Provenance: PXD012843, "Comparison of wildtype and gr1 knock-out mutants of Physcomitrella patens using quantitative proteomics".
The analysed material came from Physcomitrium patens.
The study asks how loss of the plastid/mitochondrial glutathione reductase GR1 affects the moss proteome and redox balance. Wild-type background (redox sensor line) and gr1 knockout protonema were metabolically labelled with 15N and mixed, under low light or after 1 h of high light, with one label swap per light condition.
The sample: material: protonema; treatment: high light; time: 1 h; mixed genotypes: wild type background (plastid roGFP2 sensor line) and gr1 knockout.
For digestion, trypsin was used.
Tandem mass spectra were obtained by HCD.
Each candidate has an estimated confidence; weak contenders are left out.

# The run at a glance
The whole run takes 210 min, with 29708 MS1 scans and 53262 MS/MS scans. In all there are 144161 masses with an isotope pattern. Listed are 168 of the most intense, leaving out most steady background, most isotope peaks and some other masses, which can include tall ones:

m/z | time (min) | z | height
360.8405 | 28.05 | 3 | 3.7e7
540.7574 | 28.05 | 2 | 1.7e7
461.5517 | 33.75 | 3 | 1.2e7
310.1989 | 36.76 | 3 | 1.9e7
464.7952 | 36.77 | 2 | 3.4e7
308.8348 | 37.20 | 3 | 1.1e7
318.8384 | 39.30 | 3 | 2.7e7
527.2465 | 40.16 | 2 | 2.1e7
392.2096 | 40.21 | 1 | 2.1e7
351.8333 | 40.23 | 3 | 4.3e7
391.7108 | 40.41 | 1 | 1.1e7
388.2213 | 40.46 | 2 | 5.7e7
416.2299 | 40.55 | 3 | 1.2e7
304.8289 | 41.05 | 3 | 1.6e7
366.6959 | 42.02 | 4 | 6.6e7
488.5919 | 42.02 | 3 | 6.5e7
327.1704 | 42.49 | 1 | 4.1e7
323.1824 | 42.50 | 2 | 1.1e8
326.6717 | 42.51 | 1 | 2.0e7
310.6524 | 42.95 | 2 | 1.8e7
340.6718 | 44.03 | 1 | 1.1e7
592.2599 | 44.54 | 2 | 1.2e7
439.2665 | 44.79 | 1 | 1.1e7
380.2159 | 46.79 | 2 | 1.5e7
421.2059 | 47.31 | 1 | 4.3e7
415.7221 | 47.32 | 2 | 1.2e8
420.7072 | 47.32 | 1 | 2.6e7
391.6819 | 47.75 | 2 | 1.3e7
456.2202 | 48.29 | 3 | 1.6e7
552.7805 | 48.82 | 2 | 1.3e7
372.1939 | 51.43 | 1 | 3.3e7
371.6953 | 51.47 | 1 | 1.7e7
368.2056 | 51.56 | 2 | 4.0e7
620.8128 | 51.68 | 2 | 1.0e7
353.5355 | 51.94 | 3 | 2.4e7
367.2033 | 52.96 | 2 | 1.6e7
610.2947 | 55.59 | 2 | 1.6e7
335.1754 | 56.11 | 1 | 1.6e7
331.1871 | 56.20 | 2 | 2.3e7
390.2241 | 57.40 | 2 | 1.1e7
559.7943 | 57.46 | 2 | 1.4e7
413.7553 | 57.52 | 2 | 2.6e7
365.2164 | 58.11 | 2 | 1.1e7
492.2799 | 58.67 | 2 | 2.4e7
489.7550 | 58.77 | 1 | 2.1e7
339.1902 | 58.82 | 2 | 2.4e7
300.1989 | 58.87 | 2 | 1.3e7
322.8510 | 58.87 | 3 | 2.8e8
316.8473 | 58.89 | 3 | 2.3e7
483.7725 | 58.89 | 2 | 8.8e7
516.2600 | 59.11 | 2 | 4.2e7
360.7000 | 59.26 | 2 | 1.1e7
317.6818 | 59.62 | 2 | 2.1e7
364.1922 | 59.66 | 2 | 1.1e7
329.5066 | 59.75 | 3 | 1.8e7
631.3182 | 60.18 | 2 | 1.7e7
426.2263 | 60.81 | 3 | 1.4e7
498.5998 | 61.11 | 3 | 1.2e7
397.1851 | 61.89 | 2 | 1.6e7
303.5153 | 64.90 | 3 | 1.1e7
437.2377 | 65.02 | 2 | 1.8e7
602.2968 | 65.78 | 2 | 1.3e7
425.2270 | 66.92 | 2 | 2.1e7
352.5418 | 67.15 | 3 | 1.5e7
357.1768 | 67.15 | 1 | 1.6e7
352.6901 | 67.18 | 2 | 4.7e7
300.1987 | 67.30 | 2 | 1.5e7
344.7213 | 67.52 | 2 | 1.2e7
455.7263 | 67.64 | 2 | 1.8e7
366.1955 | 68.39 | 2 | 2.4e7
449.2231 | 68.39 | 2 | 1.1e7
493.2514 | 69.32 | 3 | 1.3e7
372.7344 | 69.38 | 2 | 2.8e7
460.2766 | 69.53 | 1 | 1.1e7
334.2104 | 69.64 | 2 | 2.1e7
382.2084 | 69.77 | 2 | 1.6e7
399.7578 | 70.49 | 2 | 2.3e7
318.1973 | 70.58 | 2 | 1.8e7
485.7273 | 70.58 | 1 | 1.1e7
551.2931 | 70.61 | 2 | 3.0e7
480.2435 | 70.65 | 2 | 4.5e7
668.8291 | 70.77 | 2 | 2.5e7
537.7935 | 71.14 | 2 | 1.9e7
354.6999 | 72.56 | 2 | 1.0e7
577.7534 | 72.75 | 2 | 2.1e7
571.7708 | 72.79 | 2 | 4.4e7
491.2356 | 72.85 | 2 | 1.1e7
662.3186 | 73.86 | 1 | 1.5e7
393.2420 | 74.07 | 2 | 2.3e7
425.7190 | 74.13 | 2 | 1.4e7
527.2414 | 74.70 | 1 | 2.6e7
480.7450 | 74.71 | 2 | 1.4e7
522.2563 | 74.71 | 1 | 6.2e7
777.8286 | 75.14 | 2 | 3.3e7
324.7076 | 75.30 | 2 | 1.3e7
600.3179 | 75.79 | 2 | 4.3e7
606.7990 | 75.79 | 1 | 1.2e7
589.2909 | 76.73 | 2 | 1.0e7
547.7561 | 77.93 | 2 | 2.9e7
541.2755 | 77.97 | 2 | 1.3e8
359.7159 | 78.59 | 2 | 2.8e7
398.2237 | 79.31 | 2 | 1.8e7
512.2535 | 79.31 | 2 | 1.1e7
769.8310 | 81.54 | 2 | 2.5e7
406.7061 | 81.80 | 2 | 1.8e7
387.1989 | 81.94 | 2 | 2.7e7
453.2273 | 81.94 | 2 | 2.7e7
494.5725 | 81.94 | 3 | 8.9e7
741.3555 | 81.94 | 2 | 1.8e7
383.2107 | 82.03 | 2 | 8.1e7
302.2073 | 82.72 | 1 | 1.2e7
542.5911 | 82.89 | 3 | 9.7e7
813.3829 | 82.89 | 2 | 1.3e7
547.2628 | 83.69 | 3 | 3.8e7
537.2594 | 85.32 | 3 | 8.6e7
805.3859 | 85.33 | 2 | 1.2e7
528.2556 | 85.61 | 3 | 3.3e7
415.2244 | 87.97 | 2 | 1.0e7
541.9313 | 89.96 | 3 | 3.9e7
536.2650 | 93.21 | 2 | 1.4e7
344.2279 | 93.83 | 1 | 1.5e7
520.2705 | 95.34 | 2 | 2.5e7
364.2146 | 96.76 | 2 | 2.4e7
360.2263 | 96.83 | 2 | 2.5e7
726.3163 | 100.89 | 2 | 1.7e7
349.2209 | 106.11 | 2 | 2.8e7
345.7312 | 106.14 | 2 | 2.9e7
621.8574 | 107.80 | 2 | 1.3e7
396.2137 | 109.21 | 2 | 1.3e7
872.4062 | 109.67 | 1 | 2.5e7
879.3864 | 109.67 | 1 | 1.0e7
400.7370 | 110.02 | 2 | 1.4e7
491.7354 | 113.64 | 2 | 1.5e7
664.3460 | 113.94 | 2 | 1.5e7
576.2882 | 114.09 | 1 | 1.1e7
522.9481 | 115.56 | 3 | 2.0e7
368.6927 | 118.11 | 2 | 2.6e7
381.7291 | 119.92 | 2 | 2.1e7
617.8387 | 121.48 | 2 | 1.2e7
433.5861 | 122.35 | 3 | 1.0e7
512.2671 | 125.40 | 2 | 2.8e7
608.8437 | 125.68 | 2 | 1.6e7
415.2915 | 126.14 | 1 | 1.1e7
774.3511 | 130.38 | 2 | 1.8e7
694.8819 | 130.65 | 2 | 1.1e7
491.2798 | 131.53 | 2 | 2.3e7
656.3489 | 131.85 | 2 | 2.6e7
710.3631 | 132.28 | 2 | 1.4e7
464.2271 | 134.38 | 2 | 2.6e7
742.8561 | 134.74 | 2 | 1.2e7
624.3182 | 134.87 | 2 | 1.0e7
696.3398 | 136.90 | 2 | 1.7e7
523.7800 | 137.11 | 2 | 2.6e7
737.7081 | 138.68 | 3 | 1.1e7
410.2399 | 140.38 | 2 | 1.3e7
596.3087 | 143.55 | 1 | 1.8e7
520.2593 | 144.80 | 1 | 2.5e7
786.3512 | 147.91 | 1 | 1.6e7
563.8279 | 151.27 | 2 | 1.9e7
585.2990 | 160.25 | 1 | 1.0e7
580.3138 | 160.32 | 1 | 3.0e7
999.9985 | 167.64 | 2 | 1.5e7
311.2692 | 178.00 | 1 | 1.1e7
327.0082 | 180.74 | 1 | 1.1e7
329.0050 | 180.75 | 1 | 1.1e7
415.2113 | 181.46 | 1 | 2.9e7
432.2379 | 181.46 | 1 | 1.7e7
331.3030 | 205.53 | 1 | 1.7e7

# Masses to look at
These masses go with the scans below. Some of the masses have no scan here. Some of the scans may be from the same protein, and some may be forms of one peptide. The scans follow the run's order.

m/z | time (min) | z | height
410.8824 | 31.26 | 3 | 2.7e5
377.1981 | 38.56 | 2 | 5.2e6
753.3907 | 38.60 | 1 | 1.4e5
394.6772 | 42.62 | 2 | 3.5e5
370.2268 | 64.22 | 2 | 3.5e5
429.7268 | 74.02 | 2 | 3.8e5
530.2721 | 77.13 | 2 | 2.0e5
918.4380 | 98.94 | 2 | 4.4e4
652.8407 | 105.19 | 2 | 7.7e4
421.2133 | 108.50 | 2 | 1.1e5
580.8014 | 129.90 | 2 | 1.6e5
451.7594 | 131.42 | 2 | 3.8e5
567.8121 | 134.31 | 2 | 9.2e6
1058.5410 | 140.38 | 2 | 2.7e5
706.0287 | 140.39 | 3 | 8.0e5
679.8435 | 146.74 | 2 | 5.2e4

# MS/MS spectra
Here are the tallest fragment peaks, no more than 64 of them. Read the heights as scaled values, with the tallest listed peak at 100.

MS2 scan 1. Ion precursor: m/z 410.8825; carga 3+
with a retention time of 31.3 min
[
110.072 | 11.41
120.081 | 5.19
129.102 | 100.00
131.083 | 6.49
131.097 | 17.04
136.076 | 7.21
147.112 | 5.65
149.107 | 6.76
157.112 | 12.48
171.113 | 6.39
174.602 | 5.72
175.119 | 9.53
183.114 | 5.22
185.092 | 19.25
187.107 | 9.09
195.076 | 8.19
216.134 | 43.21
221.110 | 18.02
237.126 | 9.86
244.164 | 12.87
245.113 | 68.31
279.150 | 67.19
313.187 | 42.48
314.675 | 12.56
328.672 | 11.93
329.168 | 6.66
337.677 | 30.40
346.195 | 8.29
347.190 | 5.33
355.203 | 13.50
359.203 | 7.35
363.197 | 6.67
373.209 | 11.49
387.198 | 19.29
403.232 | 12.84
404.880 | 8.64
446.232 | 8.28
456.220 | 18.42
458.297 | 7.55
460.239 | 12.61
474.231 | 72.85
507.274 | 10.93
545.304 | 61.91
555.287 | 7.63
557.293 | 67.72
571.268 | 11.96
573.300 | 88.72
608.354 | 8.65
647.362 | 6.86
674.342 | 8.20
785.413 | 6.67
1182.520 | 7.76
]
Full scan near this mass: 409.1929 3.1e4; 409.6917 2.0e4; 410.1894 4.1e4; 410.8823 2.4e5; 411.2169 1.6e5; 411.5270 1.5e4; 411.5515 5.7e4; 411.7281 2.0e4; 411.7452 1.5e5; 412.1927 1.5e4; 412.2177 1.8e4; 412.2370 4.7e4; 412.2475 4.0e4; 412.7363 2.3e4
First choice: SELNLISSDPR 0.45
Protein: HMA domain-containing protein (PHYPA_007038, A0A2K1KHX6), if the peptide is right
What each peak is: 175.119 y1; 328.672 y6-H2O++; 337.677 y6++; 387.198 y3; 404.880 p-H2O+++; 456.220 y4-H2O; 474.231 y4; 557.293 b5; 674.342 y6

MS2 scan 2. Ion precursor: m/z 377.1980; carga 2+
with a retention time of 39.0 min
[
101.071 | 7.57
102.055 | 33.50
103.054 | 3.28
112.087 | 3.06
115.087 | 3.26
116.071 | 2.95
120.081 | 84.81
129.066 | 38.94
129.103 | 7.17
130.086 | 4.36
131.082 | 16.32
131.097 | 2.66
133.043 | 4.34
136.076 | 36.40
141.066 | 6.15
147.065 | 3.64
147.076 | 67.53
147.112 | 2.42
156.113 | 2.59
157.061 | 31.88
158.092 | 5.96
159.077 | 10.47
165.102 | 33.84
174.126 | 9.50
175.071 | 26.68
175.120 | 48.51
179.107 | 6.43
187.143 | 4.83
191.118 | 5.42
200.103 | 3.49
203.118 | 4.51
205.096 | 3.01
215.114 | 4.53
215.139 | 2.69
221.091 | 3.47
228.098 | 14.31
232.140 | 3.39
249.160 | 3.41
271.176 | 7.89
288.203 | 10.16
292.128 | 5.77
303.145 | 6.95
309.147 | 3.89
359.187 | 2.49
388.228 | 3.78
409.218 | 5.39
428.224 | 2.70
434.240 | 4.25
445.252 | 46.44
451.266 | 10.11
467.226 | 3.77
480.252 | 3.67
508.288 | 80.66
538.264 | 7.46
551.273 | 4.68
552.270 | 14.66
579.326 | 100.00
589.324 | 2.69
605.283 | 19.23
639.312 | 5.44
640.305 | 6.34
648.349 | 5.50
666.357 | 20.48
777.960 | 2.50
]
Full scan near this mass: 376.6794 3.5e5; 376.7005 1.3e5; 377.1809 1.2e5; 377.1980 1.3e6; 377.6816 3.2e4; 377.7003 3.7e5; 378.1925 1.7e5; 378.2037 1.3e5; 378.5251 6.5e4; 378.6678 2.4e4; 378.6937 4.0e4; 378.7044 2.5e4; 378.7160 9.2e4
First choice: SSAGYLR 0.99
Protein: Uncharacterized protein (LOC112282949, A9S1E8)
What each peak is: 101.071 int. AG-CO; 112.087 imm(R-NH3); 129.066 int. AG; 131.082 int. SA-CO; 136.076 imm(Y); 141.066 int. SA-H2O; 147.076 a2; 157.061 b2-H2O; 158.092 y1-NH3; 159.077 int. SA; 175.071 b2; 175.120 y1; 221.091 int. GY; 228.098 b3-H2O; 271.176 y2-NH3; 288.203 y2; 292.128 int. AGY; 434.240 y3-NH3; 451.266 y3; 508.288 y4; 579.326 y5; 648.349 y6-H2O; 666.357 y6

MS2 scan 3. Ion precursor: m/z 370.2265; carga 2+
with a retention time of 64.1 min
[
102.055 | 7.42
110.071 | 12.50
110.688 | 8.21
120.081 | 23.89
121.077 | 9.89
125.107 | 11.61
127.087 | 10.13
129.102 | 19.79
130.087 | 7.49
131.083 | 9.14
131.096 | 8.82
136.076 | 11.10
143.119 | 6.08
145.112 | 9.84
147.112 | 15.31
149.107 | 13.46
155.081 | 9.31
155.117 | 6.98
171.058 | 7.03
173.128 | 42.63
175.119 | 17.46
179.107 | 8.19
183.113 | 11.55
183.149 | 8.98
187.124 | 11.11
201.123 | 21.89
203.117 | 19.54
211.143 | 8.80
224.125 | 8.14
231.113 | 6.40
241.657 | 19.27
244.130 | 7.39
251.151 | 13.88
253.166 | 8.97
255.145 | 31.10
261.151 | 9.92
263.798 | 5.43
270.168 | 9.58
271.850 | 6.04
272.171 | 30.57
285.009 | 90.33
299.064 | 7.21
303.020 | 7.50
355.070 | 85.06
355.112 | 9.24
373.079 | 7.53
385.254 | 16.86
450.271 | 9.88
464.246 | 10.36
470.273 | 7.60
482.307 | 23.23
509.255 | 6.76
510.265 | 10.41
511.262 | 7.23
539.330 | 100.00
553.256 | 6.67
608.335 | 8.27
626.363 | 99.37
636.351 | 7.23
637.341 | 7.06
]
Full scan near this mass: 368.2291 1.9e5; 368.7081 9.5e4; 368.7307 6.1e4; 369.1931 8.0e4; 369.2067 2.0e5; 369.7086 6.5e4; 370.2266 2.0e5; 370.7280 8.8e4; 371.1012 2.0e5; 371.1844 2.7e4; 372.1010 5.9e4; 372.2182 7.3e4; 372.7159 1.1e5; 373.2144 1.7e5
First choice: LSGPLPR 0.50 or LSGPIPR 0.50
Protein: Leucine-rich repeat protein (lrrp, Q4A3U8)
What each peak is for the leading candidate: 127.087 int. GP-CO; 155.081 int. GP; 173.128 a2; 175.119 y1; 183.113 b2-H2O; 183.149 int. PL-CO; 201.123 b2; 211.143 int. PL; 241.657 y4++; 255.145 y2-NH3; 270.168 y5++; 272.171 y2; 385.254 y3; 450.271 b5-H2O; 482.307 y4; 539.330 y5; 626.363 y6

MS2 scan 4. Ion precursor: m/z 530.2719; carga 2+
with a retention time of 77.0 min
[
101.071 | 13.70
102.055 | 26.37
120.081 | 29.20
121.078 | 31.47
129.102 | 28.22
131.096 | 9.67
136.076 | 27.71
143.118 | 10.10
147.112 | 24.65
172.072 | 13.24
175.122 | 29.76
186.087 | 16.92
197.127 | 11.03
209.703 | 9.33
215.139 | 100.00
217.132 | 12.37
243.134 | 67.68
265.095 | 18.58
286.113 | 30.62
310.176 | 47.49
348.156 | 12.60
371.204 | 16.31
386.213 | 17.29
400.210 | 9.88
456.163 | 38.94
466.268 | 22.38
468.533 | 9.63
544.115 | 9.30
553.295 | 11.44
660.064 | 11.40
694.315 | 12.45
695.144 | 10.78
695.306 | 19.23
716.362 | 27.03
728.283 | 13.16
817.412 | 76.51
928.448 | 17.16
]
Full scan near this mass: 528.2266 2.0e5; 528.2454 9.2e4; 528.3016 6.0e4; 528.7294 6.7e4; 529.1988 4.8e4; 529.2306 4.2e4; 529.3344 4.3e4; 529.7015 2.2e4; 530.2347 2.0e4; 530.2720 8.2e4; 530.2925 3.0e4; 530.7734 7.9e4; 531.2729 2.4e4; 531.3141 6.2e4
First choice: LETYSGVYK 0.99
Protein: 40S ribosomal protein S7 (LOC112276998, A9TXW9)
What each peak is: 102.055 imm(E); 129.102 y1-H2O; 136.076 imm(Y); 147.112 y1; 215.139 a2; 243.134 b2; 310.176 y2; 400.210 y7-H2O++; 466.268 y4; 553.295 y5; 716.362 y6; 817.412 y7; 928.448 y8-H2O

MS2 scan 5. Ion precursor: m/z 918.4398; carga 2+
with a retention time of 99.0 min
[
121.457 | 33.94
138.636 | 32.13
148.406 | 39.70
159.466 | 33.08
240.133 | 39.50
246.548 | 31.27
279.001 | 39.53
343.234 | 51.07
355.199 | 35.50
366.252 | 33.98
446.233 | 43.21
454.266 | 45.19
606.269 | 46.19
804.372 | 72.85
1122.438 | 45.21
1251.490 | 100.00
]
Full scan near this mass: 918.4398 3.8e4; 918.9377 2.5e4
First choice: VTGITIEASC(cam)PTC(cam)GGGQK 0.60
Protein: Leucine-rich repeat protein (lrrp, Q4A3U8), if the peptide is right
What each peak is: 240.133 b3-H2O; 446.233 y5; 454.266 b5-H2O; 606.269 y6; 804.372 y8; 1251.490 y12

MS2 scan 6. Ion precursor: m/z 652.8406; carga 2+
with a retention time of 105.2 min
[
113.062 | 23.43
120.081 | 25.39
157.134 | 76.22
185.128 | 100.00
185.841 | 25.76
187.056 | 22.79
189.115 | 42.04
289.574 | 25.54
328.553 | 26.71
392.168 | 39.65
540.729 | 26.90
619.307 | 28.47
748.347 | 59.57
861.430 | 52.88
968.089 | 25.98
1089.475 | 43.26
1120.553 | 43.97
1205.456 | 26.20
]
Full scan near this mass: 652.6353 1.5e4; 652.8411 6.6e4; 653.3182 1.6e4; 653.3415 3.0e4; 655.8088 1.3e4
First choice: ALASTLESDEIR 0.90
Protein: non-specific serine/threonine protein kinase (LOC112292599, A9SIW9)
What each peak is: 157.134 a2; 185.128 b2; 619.307 y5; 748.347 y6; 861.430 y7; 1120.553 y10

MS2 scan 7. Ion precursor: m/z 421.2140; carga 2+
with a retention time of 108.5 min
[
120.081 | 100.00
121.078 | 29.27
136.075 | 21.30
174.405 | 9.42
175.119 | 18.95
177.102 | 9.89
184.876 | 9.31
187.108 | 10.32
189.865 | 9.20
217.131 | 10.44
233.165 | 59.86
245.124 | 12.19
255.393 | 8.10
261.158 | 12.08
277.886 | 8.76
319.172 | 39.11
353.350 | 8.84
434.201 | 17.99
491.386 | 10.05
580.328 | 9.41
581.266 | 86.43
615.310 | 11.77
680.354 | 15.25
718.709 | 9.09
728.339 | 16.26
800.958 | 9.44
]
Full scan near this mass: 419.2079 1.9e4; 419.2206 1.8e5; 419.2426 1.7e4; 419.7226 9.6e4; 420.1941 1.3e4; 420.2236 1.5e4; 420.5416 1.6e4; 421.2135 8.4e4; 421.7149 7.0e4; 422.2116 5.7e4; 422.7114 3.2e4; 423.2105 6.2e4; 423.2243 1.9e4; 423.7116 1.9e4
First choice: LFFDGSR 0.99
Protein: GDSL esterase/lipase (LOC112277241, A0A2K1LB05)
What each peak is: 120.081 imm(F); 175.119 y1; 233.165 a2; 245.124 y2-NH3; 261.158 b2; 319.172 y3; 434.201 y4; 581.266 y5; 728.339 y6

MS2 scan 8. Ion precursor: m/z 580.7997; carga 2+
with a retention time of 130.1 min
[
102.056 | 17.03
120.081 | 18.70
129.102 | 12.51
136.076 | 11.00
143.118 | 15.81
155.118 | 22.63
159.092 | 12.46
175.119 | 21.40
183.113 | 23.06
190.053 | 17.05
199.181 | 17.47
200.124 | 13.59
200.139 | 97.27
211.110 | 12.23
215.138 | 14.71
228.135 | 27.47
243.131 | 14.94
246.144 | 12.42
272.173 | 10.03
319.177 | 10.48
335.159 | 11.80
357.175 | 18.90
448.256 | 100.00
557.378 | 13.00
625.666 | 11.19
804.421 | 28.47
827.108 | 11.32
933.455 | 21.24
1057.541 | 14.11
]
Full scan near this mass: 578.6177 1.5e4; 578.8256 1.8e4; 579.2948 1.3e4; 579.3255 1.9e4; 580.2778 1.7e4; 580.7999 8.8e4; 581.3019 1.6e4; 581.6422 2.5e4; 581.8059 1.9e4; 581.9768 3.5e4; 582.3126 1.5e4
First choice: NLENEIPGFK 0.90
Protein: Xyloglucan endotransglucosylase/hydrolase (LOC112275634, A0A2K1IJG0)
What each peak is: 102.056 imm(E); 120.081 imm(F); 129.102 y1-H2O; 200.139 a2; 211.110 b2-NH3; 215.138 int. LE-CO; 228.135 b2; 243.131 int. LE; 357.175 b3; 448.256 y4; 804.421 y7; 933.455 y8

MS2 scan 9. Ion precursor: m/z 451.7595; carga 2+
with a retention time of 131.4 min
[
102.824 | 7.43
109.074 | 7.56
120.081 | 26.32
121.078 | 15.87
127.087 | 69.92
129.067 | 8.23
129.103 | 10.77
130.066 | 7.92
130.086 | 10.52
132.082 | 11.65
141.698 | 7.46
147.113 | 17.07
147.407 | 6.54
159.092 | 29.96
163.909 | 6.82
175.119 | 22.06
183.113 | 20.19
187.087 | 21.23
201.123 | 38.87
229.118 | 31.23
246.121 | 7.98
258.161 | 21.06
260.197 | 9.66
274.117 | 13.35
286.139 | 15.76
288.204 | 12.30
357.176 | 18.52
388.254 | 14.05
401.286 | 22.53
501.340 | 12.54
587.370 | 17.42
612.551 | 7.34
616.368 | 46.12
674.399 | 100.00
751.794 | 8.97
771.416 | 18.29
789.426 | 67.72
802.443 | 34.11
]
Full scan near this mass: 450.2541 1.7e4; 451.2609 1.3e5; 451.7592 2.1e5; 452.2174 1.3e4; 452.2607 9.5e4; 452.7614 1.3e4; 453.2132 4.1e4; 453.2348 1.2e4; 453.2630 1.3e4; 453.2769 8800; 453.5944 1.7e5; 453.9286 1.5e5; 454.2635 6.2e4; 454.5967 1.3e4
First choice: IDSWLLR 0.99
Protein: Palmitoyl-protein thioesterase 1 (LOC112285691, A0A2K1K715)
What each peak is: 159.092 imm(W); 175.119 y1; 201.123 a2; 229.118 b2; 274.117 int. SW; 288.204 y2; 401.286 y3; 587.370 y4; 674.399 y5; 771.416 y6-H2O; 789.426 y6

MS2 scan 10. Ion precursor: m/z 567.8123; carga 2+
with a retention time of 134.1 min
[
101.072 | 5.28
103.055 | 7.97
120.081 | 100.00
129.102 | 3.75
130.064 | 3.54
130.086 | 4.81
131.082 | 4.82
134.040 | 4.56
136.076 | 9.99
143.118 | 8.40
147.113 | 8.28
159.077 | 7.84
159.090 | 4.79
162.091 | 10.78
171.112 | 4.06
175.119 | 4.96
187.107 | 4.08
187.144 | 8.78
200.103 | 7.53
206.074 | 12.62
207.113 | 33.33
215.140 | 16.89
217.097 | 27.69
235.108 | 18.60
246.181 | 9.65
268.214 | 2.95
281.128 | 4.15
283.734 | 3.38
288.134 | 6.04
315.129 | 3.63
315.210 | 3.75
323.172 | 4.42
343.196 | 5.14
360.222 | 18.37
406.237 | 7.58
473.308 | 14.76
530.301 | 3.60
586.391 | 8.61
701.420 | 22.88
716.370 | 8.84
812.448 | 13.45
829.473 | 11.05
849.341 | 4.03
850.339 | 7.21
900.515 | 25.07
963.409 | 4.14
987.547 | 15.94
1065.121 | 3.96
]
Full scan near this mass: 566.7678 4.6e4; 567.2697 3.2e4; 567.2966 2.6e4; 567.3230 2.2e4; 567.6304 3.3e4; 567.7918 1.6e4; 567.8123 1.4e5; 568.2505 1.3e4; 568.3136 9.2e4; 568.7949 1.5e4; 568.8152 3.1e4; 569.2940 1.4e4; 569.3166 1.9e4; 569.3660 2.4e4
First choice: FSAQDIINVK 0.99
Protein: Uncharacterized protein (LOC112282949, A9S1E8)
What each peak is: 101.072 imm(Q); 120.081 imm(F); 129.102 y1-H2O; 130.086 y1-NH3; 131.082 int. SA-CO; 147.113 y1; 159.077 int. SA; 200.103 int. AQ; 207.113 a2; 217.097 b2-H2O; 235.108 b2; 246.181 y2; 288.134 b3-H2O; 315.129 int. AQD; 343.196 y3-NH3; 360.222 y3; 406.237 y7-H2O++; 473.308 y4; 586.391 y5; 701.420 y6; 812.448 y7-NH3; 829.473 y7; 900.515 y8; 987.547 y9

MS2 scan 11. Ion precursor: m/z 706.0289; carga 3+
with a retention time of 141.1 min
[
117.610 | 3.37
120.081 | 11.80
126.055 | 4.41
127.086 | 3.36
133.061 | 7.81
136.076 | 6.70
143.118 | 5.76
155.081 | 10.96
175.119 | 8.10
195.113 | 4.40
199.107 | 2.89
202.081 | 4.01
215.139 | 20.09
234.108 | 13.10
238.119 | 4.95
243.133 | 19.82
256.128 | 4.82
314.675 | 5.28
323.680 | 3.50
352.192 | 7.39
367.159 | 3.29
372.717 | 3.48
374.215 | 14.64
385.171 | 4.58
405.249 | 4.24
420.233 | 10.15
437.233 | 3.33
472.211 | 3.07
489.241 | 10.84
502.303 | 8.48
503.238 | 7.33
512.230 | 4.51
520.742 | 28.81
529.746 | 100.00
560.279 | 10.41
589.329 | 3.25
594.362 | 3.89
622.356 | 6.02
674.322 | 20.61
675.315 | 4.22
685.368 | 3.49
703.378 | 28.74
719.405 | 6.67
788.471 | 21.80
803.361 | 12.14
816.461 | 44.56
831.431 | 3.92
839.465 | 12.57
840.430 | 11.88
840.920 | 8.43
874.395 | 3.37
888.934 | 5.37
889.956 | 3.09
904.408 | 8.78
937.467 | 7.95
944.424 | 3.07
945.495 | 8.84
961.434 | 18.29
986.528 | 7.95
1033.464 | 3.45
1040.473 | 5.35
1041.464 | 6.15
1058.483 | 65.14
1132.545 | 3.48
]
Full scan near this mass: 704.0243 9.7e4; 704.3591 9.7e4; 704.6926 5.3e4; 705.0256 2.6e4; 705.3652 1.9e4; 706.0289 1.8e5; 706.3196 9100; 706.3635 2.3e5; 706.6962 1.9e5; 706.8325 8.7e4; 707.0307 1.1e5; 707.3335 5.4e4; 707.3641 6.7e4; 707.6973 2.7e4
First choice: LEPPPPLSGGLPGTENADQAR 0.99
Protein: Uncharacterized protein (LOC112282949, A9S1E8)
What each peak is: 127.086 int. PG-CO; 155.081 int. PG; 175.119 y1; 195.113 int. PP; 202.081 int. SGG; 215.139 a2; 238.119 int. PGT-H2O; 243.133 b2; 256.128 int. PGT; 374.215 y3; 385.171 int. PGTE; 405.249 int. PPPL; 437.233 b4; 472.211 y4-NH3; 489.241 y4; 502.303 int. PPPPL; 520.742 y10-H2O++; 529.746 y10++; 560.279 y5; 589.329 int. PPPPLS; 674.322 y6; 803.361 y7; 840.430 y17++; 888.934 y18++; 904.408 y8; 937.467 y19++; 945.495 b10; 961.434 y9; 1040.473 y10-H2O; 1041.464 y10-NH3; 1058.483 y10

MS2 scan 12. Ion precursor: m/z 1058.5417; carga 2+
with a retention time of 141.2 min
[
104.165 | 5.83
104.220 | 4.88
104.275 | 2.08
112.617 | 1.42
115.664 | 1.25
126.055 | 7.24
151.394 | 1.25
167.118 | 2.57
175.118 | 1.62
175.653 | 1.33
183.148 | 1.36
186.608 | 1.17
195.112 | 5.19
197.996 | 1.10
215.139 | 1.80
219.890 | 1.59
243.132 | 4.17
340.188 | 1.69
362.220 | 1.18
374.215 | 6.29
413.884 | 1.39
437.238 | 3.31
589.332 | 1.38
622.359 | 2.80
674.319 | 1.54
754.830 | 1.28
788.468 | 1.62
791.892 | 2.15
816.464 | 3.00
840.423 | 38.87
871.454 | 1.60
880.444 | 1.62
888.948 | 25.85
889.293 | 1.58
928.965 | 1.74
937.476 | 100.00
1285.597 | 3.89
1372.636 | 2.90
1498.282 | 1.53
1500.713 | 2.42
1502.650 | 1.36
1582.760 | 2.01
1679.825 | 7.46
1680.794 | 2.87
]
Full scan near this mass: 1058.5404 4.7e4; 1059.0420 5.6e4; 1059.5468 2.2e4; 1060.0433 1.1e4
Same neutral mass as scan 11, at another charge and at about the same time. The peaks in common include that scan's b2, b4, y1, y3, y6, y17++, y18++ and y19++.
First choice: LEPPPPLSGGLPGTENADQAR 0.90
Protein: Uncharacterized protein (LOC112282949, A9S1E8)
What each peak is: 167.118 int. PP-CO; 175.118 y1; 195.112 int. PP; 215.139 a2; 243.132 b2; 340.188 b3; 374.215 y3; 437.238 b4; 589.332 int. PPPPLS; 674.319 y6; 791.892 y16++; 840.423 y17++; 880.444 y18-NH3++; 888.948 y18++; 928.965 y19-NH3++; 937.476 y19++; 1285.597 y13; 1372.636 y14; 1582.760 y16; 1679.825 y17

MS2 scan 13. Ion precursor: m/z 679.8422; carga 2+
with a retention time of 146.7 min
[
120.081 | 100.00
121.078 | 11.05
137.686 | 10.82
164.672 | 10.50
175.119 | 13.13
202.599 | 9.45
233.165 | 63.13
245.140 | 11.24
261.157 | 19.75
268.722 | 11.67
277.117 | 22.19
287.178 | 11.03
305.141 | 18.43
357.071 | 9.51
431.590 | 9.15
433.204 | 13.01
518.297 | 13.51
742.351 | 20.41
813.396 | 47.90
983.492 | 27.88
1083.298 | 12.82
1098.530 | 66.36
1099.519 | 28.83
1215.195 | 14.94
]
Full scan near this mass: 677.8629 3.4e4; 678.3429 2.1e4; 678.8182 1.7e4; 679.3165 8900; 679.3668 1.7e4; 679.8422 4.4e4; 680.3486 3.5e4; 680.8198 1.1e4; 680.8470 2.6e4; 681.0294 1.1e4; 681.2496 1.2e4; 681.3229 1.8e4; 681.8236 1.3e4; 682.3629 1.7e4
First choice: FIDGLAFEYQR 0.99
Protein: GDSL esterase/lipase (LOC112277241, A0A2K1LB05)
What each peak is: 120.081 imm(F); 175.119 y1; 233.165 a2; 261.157 b2; 277.117 int. FE; 433.204 b4; 742.351 y5; 813.396 y6; 983.492 y8; 1098.530 y9

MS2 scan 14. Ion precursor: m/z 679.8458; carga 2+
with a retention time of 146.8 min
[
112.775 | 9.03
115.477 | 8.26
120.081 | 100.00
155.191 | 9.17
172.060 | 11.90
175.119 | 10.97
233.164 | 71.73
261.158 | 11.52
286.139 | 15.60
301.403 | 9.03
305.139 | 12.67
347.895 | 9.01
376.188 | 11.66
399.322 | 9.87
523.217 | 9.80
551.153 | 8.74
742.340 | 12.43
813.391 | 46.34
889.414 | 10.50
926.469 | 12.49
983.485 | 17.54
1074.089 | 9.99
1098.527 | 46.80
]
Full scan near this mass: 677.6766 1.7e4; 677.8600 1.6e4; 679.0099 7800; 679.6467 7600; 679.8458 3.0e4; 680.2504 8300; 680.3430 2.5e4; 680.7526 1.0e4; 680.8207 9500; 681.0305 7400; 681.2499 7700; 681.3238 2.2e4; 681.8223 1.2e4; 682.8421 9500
The same precursor as scan 13 and at about the same time. Recurring here: that scan's b2, y1, y5, y6, y8 and y9.
First choice: FIDGLAFEYQR 0.90
Protein: GDSL esterase/lipase (LOC112277241, A0A2K1LB05)
What each peak is: 120.081 imm(F); 175.119 y1; 233.164 a2; 261.158 b2; 286.139 int. IDG; 376.188 b3; 742.340 y5; 813.391 y6; 926.469 y7; 983.485 y8; 1098.527 y9

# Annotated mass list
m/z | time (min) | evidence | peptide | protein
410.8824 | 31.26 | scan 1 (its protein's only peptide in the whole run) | SELNLISSDPR (only a guess) | HMA domain-containing protein (A0A2K1KHX6), if the peptide is right (rests on one peptide)
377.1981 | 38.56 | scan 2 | SSAGYLR | Uncharacterized protein (A9S1E8)
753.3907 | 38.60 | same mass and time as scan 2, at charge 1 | SSAGYLR | Uncharacterized protein (A9S1E8)
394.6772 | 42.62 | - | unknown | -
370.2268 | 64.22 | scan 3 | LSGPLPR (I or L uncertain) | lrrp
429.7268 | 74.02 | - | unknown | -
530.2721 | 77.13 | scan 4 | LETYSGVYK | 40S ribosomal protein S7 (A9TXW9)
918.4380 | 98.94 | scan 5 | VTGITIEASC(cam)PTC(cam)GGGQK (uncertain) | lrrp, if the peptide is right
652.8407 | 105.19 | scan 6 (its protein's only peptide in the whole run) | ALASTLESDEIR | non-specific serine/threonine protein kinase (A9SIW9) (rests on one peptide)
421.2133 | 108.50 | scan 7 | LFFDGSR | GDSL esterase/lipase (A0A2K1LB05)
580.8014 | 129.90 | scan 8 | NLENEIPGFK | Xyloglucan endotransglucosylase/hydrolase (A0A2K1IJG0)
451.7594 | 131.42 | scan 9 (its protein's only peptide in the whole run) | IDSWLLR | Palmitoyl-protein thioesterase 1 (A0A2K1K715) (rests on one peptide)
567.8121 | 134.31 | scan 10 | FSAQDIINVK | Uncharacterized protein (A9S1E8)
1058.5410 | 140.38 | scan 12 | LEPPPPLSGGLPGTENADQAR | Uncharacterized protein (A9S1E8)
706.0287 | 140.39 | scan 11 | LEPPPPLSGGLPGTENADQAR | Uncharacterized protein (A9S1E8)
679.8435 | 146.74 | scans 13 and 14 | FIDGLAFEYQR | GDSL esterase/lipase (A0A2K1LB05)

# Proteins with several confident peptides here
- Scans 2, 10, 11 and 12: 3 peptides of Uncharacterized protein (LOC112282949, A9S1E8). These scans cover residues 91-111, 137-146 and 163-169 of its 232 residues.
- Scans 7, 13 and 14: 2 peptides of GDSL esterase/lipase (LOC112277241, A0A2K1LB05). These scans cover residues 197-207 and 359-365 of its 385 residues.